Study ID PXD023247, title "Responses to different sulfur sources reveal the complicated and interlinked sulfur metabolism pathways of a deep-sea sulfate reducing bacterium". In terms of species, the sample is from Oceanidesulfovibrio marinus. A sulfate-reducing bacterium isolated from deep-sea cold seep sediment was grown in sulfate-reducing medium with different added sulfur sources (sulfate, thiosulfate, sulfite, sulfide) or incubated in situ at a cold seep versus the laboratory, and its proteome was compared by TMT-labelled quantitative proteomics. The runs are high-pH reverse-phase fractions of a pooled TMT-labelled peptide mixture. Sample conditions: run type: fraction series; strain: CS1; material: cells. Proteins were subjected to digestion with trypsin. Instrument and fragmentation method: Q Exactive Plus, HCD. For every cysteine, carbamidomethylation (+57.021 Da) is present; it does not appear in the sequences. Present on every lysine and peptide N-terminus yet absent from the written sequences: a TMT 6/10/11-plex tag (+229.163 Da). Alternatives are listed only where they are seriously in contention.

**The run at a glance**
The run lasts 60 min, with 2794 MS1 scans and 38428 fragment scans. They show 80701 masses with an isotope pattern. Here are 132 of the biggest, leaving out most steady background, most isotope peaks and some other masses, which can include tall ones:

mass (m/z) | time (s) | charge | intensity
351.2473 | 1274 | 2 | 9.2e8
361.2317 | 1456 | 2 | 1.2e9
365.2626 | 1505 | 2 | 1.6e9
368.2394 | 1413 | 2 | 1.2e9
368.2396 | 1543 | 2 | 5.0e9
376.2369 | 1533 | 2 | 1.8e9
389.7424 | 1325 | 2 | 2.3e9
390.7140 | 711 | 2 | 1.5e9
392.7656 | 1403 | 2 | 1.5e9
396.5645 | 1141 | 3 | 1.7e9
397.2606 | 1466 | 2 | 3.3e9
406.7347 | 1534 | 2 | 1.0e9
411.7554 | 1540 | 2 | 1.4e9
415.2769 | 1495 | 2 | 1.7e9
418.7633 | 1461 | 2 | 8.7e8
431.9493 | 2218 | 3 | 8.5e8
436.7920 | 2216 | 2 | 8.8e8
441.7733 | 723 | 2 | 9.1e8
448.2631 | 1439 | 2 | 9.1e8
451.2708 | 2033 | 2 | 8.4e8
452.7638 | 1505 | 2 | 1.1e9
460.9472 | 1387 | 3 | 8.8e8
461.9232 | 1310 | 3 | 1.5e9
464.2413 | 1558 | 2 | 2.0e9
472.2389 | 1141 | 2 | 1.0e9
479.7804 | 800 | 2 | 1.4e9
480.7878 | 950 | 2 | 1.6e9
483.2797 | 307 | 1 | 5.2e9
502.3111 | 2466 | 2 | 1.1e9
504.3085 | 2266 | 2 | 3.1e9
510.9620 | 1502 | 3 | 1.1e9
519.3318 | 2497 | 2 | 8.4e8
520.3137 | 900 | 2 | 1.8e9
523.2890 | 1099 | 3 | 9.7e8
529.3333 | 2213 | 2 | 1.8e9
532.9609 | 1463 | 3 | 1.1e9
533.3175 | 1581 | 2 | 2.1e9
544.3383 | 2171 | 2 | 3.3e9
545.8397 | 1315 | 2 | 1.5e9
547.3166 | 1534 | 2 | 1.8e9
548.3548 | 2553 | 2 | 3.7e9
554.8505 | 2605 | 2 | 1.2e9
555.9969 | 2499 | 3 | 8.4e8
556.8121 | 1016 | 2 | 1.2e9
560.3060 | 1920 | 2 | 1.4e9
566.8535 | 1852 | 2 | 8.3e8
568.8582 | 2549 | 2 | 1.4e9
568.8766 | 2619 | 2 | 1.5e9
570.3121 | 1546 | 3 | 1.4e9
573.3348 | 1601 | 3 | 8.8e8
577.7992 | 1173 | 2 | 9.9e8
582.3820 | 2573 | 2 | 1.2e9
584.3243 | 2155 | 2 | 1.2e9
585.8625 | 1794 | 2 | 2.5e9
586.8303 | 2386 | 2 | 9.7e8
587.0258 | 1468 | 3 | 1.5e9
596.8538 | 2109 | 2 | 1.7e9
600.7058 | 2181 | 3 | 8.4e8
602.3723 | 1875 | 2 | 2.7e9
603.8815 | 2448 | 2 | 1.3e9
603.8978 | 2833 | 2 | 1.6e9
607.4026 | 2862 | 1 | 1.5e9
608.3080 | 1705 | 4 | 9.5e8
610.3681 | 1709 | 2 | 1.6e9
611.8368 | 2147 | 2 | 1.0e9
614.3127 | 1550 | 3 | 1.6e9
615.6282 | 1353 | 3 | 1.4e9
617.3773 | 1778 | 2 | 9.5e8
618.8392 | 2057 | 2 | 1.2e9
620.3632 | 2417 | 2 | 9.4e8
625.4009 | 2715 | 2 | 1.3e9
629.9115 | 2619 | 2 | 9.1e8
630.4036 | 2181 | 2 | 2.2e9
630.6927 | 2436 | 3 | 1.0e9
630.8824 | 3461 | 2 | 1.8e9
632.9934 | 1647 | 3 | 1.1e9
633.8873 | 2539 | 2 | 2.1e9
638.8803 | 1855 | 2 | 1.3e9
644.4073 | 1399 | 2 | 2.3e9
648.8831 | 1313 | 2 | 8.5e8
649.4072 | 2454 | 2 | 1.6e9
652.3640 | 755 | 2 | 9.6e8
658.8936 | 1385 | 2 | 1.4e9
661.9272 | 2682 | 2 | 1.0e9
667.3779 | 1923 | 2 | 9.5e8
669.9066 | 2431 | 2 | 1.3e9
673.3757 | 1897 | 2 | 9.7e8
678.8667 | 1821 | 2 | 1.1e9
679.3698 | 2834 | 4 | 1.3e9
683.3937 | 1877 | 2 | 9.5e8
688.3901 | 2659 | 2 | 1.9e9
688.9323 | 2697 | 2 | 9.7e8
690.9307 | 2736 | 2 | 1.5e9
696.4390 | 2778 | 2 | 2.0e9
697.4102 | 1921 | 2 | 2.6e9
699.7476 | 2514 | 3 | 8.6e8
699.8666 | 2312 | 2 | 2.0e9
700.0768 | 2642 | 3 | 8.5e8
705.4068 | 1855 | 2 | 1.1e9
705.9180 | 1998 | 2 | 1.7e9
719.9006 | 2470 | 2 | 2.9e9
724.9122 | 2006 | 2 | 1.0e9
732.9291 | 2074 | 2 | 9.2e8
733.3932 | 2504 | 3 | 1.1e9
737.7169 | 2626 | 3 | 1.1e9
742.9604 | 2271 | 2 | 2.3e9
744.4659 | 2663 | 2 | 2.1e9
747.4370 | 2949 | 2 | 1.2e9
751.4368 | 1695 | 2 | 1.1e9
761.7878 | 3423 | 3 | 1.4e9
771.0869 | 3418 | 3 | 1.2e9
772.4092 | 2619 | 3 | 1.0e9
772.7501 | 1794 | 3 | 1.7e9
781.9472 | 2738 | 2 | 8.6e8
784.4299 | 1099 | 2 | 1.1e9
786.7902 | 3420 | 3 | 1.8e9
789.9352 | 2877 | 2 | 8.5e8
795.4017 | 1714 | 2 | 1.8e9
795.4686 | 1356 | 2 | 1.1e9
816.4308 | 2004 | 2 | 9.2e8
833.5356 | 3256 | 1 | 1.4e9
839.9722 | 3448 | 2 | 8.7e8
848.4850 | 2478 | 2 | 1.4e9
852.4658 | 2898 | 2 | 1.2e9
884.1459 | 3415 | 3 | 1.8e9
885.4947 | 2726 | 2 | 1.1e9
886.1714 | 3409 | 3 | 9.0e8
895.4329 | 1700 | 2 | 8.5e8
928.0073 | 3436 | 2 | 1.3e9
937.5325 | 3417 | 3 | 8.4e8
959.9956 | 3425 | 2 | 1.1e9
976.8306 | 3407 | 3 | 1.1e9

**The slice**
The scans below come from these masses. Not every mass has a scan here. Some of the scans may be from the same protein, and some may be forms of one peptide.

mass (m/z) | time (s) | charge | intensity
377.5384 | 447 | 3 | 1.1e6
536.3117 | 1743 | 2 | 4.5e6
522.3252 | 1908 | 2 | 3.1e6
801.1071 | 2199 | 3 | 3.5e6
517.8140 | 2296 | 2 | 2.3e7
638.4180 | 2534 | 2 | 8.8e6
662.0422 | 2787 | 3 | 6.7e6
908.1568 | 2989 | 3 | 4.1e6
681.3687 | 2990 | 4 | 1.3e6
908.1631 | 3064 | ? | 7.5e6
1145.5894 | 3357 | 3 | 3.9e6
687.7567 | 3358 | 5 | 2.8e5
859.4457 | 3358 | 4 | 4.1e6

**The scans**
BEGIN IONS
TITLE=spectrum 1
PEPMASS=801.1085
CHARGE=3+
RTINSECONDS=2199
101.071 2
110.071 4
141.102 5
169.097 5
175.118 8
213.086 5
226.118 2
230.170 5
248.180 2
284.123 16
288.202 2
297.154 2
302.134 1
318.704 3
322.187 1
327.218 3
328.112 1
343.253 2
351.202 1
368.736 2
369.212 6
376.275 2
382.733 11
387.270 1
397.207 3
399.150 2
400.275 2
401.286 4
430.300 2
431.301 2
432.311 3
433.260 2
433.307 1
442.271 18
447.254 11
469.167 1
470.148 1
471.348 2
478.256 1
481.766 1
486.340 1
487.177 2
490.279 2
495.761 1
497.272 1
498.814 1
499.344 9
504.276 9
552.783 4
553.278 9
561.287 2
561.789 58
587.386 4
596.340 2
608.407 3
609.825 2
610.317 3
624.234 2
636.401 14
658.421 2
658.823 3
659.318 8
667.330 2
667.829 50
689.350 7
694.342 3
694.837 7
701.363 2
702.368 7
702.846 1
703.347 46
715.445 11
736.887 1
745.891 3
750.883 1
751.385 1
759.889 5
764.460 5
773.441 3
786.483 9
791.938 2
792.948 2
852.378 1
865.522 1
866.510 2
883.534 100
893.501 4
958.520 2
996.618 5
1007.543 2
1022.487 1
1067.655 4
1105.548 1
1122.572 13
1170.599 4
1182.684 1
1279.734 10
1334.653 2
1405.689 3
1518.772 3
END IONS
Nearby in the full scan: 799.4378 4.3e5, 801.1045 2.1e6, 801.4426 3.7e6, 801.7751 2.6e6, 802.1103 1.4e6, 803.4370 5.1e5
Candidate sequences:
* LGVHQENDPDAIPAGATVVIR | secure
Identified fragments: immonium Q at 101.07, immonium H at 110.07, int. PA-CO at 141.10, int. PA at 169.10, y1 at 175.12, int. DP at 213.09, int. PAG at 226.12, intact tag at 230.17, int. PDA at 284.12, y2 at 288.20, int. PAGA at 297.15, b4++ at 318.70, int. DPD at 328.11, b1 at 343.25, b5++ at 382.73, y3 at 387.27, int. PDAI at 397.21, int. DPDA at 399.15, b2 at 400.28, y9++ at 442.27, b6++ at 447.25, a3 at 471.35, y4 at 486.34, int. QEND at 487.18, b7-NH3++ at 495.76, int. PAGATV at 497.27, y10++ at 498.81, b3 at 499.34, b7++ at 504.28, b8-H2O++ at 552.78, b8-NH3++ at 553.28, b8++ at 561.79, y5 at 587.39, a4 at 608.41, b9++ at 610.32, b4 at 636.40, y6 at 658.42, b10-H2O++ at 658.82, b10-NH3++ at 659.32, b10++ at 667.83, b11-H2O++ at 694.34, b11-NH3++ at 694.84, b11++ at 703.35, y7 at 715.45, b12-H2O++ at 750.88, b12-H2O++ iso1 at 751.39, b12++ at 759.89, b5 at 764.46, y8 at 786.48, y9-H2O at 865.52, y9-NH3 at 866.51, y9 at 883.53, b6 at 893.50, y10 at 996.62, b7 at 1007.54, y11 at 1067.66, b8-NH3 at 1105.55, b8 at 1122.57, y12 at 1182.68, y13 at 1279.73, b10 at 1334.65, b11 at 1405.69, b12 at 1518.77

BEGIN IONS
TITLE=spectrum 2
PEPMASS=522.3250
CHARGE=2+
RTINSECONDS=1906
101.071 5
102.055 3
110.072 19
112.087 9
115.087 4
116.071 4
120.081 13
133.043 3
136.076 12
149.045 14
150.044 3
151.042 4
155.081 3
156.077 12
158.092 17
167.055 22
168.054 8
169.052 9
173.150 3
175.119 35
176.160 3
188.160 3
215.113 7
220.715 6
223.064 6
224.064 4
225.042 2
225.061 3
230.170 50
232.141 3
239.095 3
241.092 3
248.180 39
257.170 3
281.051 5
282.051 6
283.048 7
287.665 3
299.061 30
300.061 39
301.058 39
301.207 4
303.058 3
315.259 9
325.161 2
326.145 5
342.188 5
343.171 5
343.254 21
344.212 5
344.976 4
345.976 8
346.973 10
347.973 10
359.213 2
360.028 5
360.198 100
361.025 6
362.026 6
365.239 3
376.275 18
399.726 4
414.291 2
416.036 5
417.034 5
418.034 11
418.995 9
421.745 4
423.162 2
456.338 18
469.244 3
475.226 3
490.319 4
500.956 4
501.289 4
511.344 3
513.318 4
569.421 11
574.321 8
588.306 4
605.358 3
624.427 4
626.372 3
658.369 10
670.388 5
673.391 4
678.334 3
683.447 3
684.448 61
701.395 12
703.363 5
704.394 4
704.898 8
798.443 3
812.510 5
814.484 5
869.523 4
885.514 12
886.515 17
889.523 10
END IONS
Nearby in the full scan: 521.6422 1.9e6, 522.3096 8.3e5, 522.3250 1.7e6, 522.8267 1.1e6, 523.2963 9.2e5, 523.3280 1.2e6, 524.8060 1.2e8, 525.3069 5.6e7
Candidate sequences:
* LLLDQGR | secure
Identified fragments: immonium Q at 101.07, immonium R-NH3 at 112.09, y1-NH3 at 158.09, y1 at 175.12, y2-NH3 at 215.11, intact tag at 230.17, y2 at 232.14, a1 at 315.26, y3-H2O at 342.19, y3-NH3 at 343.17, b1 at 343.25, y3 at 360.20, b2 at 456.34, y4 at 475.23, p-H2O++ at 513.32, b3 at 569.42, y5 at 588.31, b4 at 684.45, y6 at 701.40, b5 at 812.51, b6 at 869.52

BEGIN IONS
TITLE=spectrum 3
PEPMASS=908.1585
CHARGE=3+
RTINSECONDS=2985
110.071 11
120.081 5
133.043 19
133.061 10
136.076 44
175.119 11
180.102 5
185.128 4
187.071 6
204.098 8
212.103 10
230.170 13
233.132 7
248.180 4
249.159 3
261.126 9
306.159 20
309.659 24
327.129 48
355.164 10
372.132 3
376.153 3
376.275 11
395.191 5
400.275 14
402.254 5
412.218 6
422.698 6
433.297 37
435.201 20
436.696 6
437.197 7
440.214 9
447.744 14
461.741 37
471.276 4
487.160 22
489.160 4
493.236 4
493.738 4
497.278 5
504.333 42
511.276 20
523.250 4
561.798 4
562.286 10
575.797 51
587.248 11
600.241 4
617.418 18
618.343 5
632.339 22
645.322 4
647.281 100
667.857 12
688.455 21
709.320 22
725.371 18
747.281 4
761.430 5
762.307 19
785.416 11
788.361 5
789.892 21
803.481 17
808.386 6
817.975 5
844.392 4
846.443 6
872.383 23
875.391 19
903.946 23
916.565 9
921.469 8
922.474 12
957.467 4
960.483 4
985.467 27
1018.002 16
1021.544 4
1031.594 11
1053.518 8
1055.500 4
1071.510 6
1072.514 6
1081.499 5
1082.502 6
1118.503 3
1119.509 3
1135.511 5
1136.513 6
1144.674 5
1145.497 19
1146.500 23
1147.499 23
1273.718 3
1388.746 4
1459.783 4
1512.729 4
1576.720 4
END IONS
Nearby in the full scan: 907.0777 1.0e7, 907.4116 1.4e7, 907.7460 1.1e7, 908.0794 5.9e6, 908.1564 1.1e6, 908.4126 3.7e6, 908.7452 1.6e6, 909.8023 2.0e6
Candidate sequences:
* GIPCQHVEIADELDLDALAGK | secure
Identified fragments: immonium H at 110.07, immonium C(cam) at 133.04, intact tag at 230.17, y1 at 376.28, b2 at 400.28, y2 at 433.30, b6++ at 461.74, y3 at 504.33, b7++ at 511.28, b8++ at 575.80, y4 at 617.42, b9++ at 632.34, b10++ at 667.86, y5 at 688.46, b11++ at 725.37, b5 at 785.42, b12++ at 789.89, y6 at 803.48, b14++ at 903.95, y7 at 916.57, b6 at 922.47, b15++ at 960.48, b16++ at 1018.00, b7 at 1021.54, y8 at 1031.59, b17++ at 1053.52, y9 at 1144.67, y10 at 1273.72, y11 at 1388.75, y12 at 1459.78
Probable second peptide in the scan: TACM(ox)YICPNDLM(ox)ILDPDEMR (3+), giving y1 at 175.12, y2 at 306.16, b2 at 402.25, y3 at 435.20, b3 at 562.29, y5 at 647.28, b4 at 709.32, y6 at 762.31, b5 at 872.38, y7 at 875.39, b6 at 985.47, y9 at 1135.51, b7 at 1145.50

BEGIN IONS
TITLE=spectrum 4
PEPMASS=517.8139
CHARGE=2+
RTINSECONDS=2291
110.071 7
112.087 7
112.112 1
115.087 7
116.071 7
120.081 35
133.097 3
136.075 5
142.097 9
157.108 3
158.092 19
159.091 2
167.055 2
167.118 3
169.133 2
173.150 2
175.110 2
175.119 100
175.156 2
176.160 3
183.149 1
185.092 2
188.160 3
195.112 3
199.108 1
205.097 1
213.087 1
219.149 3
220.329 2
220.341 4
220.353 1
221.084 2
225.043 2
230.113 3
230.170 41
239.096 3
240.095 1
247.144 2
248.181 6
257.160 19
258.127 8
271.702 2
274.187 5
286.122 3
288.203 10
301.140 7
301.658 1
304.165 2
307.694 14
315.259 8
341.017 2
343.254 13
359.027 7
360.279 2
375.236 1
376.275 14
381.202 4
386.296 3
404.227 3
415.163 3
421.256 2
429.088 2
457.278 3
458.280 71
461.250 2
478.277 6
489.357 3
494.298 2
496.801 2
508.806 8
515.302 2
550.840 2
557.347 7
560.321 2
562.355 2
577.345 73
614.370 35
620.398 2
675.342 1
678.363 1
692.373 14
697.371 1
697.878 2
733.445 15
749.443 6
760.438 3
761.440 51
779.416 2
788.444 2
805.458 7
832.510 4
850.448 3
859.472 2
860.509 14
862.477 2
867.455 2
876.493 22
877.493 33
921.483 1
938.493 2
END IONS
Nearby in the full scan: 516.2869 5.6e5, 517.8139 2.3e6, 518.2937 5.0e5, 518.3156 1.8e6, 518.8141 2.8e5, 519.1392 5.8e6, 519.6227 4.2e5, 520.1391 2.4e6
Candidate sequences:
* LDVGFVR | secure
Identified fragments: immonium R-NH3 at 112.09, immonium F at 120.08, y1-H2O at 157.11, y1-NH3 at 158.09, y1 at 175.12, int. GF at 205.10, int. FV-CO at 219.15, intact tag at 230.17, int. FV at 247.14, y2-NH3 at 257.16, y2 at 274.19, int. VGF at 304.17, a1 at 315.26, b1 at 343.25, y3-NH3 at 404.23, y3 at 421.26, b2 at 458.28, y4-NH3 at 461.25, y4 at 478.28, p-H2O++ at 508.81, b3 at 557.35, y5-NH3 at 560.32, y5 at 577.35, b4 at 614.37, y6-NH3 at 675.34, y6 at 692.37, a5 at 733.45, b5 at 761.44, a6 at 832.51, b6 at 860.51

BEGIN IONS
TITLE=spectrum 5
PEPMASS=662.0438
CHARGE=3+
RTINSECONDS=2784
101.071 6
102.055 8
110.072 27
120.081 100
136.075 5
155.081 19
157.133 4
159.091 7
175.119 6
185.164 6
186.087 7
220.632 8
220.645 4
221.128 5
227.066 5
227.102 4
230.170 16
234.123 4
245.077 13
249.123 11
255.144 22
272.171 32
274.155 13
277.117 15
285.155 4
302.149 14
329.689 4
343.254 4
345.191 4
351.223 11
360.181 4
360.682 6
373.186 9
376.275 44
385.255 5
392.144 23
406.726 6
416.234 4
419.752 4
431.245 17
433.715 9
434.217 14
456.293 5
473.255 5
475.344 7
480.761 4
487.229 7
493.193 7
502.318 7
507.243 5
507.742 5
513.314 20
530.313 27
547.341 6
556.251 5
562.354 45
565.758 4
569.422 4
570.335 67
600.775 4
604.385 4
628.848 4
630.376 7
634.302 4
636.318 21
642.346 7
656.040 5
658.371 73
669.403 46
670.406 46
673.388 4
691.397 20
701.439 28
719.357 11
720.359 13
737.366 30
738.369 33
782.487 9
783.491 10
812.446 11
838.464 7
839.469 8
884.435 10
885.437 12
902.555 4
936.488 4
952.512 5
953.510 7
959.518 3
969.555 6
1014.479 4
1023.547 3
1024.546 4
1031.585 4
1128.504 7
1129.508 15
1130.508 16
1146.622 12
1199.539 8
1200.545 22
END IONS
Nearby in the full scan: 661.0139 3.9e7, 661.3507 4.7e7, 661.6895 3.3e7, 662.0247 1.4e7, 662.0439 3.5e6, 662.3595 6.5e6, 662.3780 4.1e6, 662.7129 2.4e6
Candidate sequences:
* LLLFGEEDHPEVK | secure
Identified fragments: immonium E at 102.06, immonium H at 110.07, immonium F at 120.08, intact tag at 230.17, b1 at 343.25, y4++ at 351.22, y1 at 376.28, y5++ at 419.75, y2 at 475.34, b3 at 569.42, y3 at 604.39, b9++ at 642.35, p-H2O+++ at 656.04, y4 at 701.44, b6 at 902.56, y6-NH3 at 936.49, b8 at 1146.62
Probable second peptide in the scan: GEGYTFEDAIVGGAIPR (3+), giving y1 at 175.12, y2 at 272.17, y3 at 385.26, b2 at 416.23, y4 at 456.29, b3 at 473.26, y5 at 513.31, y6 at 570.34, b4 at 636.32, y7 at 669.40, b5 at 737.37, y8 at 782.49, b6 at 884.44, b8 at 1128.50, b9 at 1199.54

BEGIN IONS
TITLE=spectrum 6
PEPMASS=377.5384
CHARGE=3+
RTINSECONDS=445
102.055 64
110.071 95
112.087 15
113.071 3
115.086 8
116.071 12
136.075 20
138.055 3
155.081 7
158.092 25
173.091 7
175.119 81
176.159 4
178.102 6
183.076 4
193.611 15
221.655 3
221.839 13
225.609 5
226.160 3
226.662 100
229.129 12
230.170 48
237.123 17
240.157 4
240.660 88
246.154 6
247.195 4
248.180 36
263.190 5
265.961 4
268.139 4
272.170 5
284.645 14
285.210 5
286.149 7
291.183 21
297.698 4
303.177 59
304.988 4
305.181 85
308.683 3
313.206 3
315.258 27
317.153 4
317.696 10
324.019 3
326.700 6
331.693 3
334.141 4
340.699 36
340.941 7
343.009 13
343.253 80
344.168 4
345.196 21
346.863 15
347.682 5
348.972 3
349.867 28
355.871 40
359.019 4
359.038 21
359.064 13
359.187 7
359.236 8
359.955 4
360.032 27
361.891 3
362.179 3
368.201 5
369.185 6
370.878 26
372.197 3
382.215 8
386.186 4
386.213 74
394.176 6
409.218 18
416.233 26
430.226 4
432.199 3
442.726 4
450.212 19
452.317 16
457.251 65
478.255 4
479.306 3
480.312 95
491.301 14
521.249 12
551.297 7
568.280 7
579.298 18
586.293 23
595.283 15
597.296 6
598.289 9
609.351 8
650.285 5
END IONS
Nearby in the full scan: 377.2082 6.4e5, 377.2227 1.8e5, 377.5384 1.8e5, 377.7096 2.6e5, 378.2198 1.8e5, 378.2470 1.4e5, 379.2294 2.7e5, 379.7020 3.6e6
Candidate sequences:
* IHEAM(ox)GAR via the M+1 peak | secure
Identified fragments: immonium E at 102.06, immonium H at 110.07, immonium R-NH3 at 112.09, y1-NH3 at 158.09, y1 at 175.12, y4-CH4SO++ at 193.61, y4++ at 225.61, y2-NH3 at 229.13, intact tag at 230.17, b2++ at 240.66, y2 at 246.15, y3-NH3 at 286.15, y3 at 303.18, b3++ at 305.18, a1 at 315.26, b4-H2O++ at 331.69, b4++ at 340.70, b1 at 343.25, p-CH4SO+++ at 355.87, y7-CH4SO++ at 362.18, y4-CH4SO at 386.21, y7++ at 394.18, y4-H2O at 432.20, b6++ at 442.73, y4 at 450.21, a2 at 452.32, y5-CH4SO at 457.25, b2 at 480.31, y5 at 521.25, y6-CH4SO at 586.29, b3 at 609.35, y6 at 650.29

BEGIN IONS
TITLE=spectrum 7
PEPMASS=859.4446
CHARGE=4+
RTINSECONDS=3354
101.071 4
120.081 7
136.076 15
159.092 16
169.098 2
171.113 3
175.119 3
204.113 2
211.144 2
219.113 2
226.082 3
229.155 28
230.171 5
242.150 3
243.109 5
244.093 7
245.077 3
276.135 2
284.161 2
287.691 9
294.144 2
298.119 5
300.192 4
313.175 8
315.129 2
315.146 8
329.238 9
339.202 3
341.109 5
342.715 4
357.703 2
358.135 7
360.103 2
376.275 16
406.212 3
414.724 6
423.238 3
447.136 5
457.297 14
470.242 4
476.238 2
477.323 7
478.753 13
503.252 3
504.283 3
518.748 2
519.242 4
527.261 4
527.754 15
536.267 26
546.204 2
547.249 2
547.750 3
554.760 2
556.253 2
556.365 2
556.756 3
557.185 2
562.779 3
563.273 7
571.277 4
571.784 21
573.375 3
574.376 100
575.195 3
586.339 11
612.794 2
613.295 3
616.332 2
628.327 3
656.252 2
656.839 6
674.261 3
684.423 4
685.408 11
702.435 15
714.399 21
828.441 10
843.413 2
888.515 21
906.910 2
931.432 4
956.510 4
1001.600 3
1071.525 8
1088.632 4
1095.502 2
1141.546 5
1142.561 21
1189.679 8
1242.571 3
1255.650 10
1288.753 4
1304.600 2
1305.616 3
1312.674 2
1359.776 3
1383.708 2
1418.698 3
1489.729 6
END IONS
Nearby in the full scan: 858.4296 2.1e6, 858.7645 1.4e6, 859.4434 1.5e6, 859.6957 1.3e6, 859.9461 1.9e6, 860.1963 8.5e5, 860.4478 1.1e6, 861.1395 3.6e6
Candidate sequences:
* VQEQNQDALGASDEDVFAVTSLWQPTK | secure
Identified fragments: immonium Q at 101.07, immonium F at 120.08, immonium W at 159.09, int. LG at 171.11, int. FA at 219.11, intact tag at 230.17, int. ALG at 242.15, int. QN at 243.11, int. QD at 244.09, int. DE at 245.08, y3++ at 287.69, int. QDA at 315.13, int. WQ at 315.15, b1 at 329.24, y4-H2O++ at 342.72, int. NQD at 358.14, int. DED at 360.10, y1 at 376.28, int. SDED at 447.14, b2 at 457.30, y2 at 477.32, y3-H2O at 556.37, y3 at 574.38, b3 at 586.34, y4-H2O at 684.42, y4-NH3 at 685.41, y4 at 702.44, b4 at 714.40, b5 at 828.44, y5 at 888.52, y6 at 1001.60, b7 at 1071.53, y7 at 1088.63, b8 at 1142.56, y8 at 1189.68, b9 at 1255.65, y9 at 1288.75, b10 at 1312.67, y10 at 1359.78, b11 at 1383.71, y25++ at 1489.73

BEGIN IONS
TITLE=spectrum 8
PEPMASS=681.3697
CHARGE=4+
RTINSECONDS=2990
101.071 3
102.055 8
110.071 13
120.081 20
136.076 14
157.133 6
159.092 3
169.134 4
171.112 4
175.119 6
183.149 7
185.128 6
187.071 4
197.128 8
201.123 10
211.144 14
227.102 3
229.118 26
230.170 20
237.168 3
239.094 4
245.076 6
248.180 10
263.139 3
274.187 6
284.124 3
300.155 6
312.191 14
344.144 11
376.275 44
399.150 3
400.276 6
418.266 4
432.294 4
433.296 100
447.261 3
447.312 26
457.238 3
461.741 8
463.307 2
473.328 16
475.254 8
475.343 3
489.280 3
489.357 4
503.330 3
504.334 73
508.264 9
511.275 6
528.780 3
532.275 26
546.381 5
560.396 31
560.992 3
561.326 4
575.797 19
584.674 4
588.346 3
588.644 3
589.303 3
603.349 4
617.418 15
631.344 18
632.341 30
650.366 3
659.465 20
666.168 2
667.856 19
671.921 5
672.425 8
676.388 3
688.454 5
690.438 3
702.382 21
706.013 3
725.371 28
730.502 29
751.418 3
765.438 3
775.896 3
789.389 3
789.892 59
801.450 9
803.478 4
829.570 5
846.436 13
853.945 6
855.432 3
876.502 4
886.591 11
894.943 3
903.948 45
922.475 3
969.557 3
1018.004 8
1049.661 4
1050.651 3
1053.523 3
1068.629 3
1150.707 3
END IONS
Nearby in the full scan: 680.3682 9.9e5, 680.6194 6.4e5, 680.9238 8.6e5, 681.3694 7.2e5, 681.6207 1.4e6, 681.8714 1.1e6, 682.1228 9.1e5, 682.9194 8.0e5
The same neutral mass as scan 3, at another charge and at about the same time. The peaks in common include scan 3's b16++, b17++, y1, y2, y3, y4, y5 and y6.
Candidate sequences:
* GIPCQHVEIADELDLDALAGK | secure
Identified fragments: immonium Q at 101.07, immonium E at 102.06, immonium H at 110.07, int. IA-CO at 157.13, int. IP-CO at 183.15, int. IA at 185.13, int. AD at 187.07, int. VE-CO at 201.12, int. IP at 211.14, int. VE at 229.12, intact tag at 230.17, int. DE at 245.08, int. IAD at 300.16, int. DLD at 344.14, y1 at 376.28, b2 at 400.28, y2 at 433.30, b6++ at 461.74, y3 at 504.33, b7++ at 511.28, b8++ at 575.80, y4 at 617.42, b9++ at 632.34, b10++ at 667.86, y5 at 688.45, b11++ at 725.37, b12++ at 789.89, y6 at 803.48, b13++ at 846.44, b14-H2O++ at 894.94, b14++ at 903.95, b6 at 922.48, b16++ at 1018.00, b17++ at 1053.52

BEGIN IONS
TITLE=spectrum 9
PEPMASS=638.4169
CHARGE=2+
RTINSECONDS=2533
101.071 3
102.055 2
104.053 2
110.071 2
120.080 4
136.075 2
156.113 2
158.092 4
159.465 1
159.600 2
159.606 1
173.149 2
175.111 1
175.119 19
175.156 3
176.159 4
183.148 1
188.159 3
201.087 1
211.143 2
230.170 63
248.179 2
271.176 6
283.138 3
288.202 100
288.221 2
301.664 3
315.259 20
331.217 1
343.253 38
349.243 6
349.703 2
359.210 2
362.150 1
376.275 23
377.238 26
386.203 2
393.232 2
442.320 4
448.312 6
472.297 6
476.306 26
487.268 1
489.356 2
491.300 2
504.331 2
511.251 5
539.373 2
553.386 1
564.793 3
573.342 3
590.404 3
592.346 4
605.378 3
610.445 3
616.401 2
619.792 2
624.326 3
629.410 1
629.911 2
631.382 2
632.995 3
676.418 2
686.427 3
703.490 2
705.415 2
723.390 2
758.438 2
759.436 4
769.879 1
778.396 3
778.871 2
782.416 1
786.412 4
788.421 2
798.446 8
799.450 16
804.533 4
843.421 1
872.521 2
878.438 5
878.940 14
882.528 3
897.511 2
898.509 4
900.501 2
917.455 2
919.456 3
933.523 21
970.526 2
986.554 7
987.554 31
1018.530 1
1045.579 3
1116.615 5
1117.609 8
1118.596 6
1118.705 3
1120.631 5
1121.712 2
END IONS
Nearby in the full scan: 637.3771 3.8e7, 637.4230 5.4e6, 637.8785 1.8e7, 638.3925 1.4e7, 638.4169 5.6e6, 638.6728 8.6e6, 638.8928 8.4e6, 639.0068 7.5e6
Candidate sequences:
* LETLTLK | probable
Identified fragments: immonium E at 102.06, intact tag at 230.17, a1 at 315.26, b1 at 343.25, y1 at 376.28, b2 at 472.30, y2 at 489.36, b3 at 573.34, y3 at 590.40, p-H2O++ at 629.41, p-NH3++ at 629.91, b4 at 686.43, y4 at 703.49, y5 at 804.53
Probable second peptide in the scan: IPLMTDK (2+), giving y2 at 491.30, b3 at 553.39, y3 at 592.35, y4 at 723.39, b6 at 900.50, y6 at 933.52

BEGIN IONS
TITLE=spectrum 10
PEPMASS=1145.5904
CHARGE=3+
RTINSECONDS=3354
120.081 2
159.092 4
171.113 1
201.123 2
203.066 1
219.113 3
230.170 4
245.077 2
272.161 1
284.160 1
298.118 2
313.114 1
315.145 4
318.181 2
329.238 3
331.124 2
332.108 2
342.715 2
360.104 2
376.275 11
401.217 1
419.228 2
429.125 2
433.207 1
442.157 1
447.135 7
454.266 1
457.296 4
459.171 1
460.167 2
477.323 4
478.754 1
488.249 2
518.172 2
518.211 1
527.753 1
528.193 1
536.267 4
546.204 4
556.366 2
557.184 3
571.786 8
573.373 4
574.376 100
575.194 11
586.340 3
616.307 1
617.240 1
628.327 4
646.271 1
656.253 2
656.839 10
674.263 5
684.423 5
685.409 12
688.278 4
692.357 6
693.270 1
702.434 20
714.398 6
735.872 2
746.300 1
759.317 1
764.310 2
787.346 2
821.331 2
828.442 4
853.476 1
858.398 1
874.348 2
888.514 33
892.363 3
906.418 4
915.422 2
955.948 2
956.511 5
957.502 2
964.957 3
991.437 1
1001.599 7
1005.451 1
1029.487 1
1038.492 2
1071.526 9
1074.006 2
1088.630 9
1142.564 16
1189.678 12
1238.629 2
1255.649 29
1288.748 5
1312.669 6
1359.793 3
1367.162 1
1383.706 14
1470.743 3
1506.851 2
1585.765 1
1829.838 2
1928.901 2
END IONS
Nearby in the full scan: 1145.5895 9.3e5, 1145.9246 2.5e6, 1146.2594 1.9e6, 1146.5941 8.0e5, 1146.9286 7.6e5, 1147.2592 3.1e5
The same neutral mass as scan 7, in a different charge state and at about the same time. Recurring here: that scan's y3, y4, y5, y6, y7, y8, y9 and y10.
Candidate sequences:
* VQEQNQDALGASDEDVFAVTSLWQPTK | secure
Identified fragments: immonium F at 120.08, immonium W at 159.09, int. LG at 171.11, int. VT at 201.12, int. SD at 203.07, int. FA at 219.11, intact tag at 230.17, int. DE at 245.08, int. AVT at 272.16, int. WQ at 315.15, int. VFA at 318.18, b1 at 329.24, int. GASD at 331.12, int. SDE at 332.11, y4-H2O++ at 342.72, int. DED at 360.10, y1 at 376.28, int. FAVT at 419.23, int. DVFA at 433.21, int. SDED at 447.14, b2 at 457.30, int. DEDV at 459.17, y2 at 477.32, int. TSLW at 488.25, y3-H2O at 556.37, y3 at 574.38, b3 at 586.34, y4-H2O at 684.42, y4-NH3 at 685.41, y4 at 702.43, b4 at 714.40, b5 at 828.44, y5 at 888.51, y6 at 1001.60, b7 at 1071.53, y7 at 1088.63, b8 at 1142.56, y8 at 1189.68, b9-NH3 at 1238.63, b9 at 1255.65, y9 at 1288.75, b10 at 1312.67, y10 at 1359.79, b11 at 1383.71, b12 at 1470.74, y11 at 1506.85, b13 at 1585.77, b15 at 1829.84, b16 at 1928.90

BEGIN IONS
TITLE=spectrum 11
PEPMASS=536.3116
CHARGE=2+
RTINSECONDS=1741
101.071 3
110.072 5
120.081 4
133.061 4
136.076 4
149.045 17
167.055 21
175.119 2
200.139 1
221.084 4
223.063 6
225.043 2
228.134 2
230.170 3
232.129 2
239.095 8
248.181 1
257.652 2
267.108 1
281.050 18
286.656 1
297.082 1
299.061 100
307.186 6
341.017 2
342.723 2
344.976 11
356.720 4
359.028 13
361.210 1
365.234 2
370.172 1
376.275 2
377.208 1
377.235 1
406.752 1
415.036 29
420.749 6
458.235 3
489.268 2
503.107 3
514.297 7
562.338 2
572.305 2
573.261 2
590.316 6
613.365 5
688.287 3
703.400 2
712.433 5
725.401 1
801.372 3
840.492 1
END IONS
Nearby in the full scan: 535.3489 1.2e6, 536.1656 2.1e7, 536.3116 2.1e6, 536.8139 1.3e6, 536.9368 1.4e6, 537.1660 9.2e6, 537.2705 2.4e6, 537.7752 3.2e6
Candidate sequences:
* FHVVQVN | favoured
Identified fragments: immonium Q at 101.07, immonium H at 110.07, immonium F at 120.08, y1 at 133.06, intact tag at 230.17, y2 at 232.13, b4++ at 356.72, b1 at 377.24, b5++ at 420.75, b2 at 514.30, b3 at 613.37, b4 at 712.43, b5 at 840.49

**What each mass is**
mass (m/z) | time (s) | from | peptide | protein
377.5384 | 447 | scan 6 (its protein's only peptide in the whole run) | IHEAM(ox)GAR via the M+1 peak | HhH-GPD domain-containing protein (A0ABX6NLH2) (rests on one peptide)
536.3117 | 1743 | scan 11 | FHVVQVN (uncertain) | Glycosyltransferase family 4 protein (A0ABX6NBM0), if the peptide is right
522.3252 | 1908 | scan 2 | LLLDQGR | Glycosyltransferase family 4 protein (A0ABX6NBM0)
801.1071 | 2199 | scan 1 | LGVHQENDPDAIPAGATVVIR | ispH
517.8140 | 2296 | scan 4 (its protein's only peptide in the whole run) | LDVGFVR | LysR family transcriptional regulator (A0ABX6NDM1) (rests on one peptide)
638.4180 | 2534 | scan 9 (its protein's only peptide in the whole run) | LETLTLK | Crp/Fnr family transcriptional regulator (A0A6P1ZN33) (rests on one peptide)
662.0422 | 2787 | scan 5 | LLLFGEEDHPEVK | ispH
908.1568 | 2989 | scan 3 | GIPCQHVEIADELDLDALAGK | ispH
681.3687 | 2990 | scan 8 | GIPCQHVEIADELDLDALAGK | ispH
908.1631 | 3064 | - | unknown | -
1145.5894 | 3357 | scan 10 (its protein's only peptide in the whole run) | VQEQNQDALGASDEDVFAVTSLWQPTK | csrA (rests on one peptide)
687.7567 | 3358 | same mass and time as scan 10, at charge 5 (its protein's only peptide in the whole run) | VQEQNQDALGASDEDVFAVTSLWQPTK | csrA (rests on one peptide)
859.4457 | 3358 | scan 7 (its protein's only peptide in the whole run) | VQEQNQDALGASDEDVFAVTSLWQPTK | csrA (rests on one peptide)

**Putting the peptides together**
- Scans 1, 3, 5 and 8: 3 peptides of 4-hydroxy-3-methylbut-2-enyl diphosphate reductase (ispH, A0ABX6NL49). These scans cover residues 40-60, 104-116 and 226-246 of its 272 residues.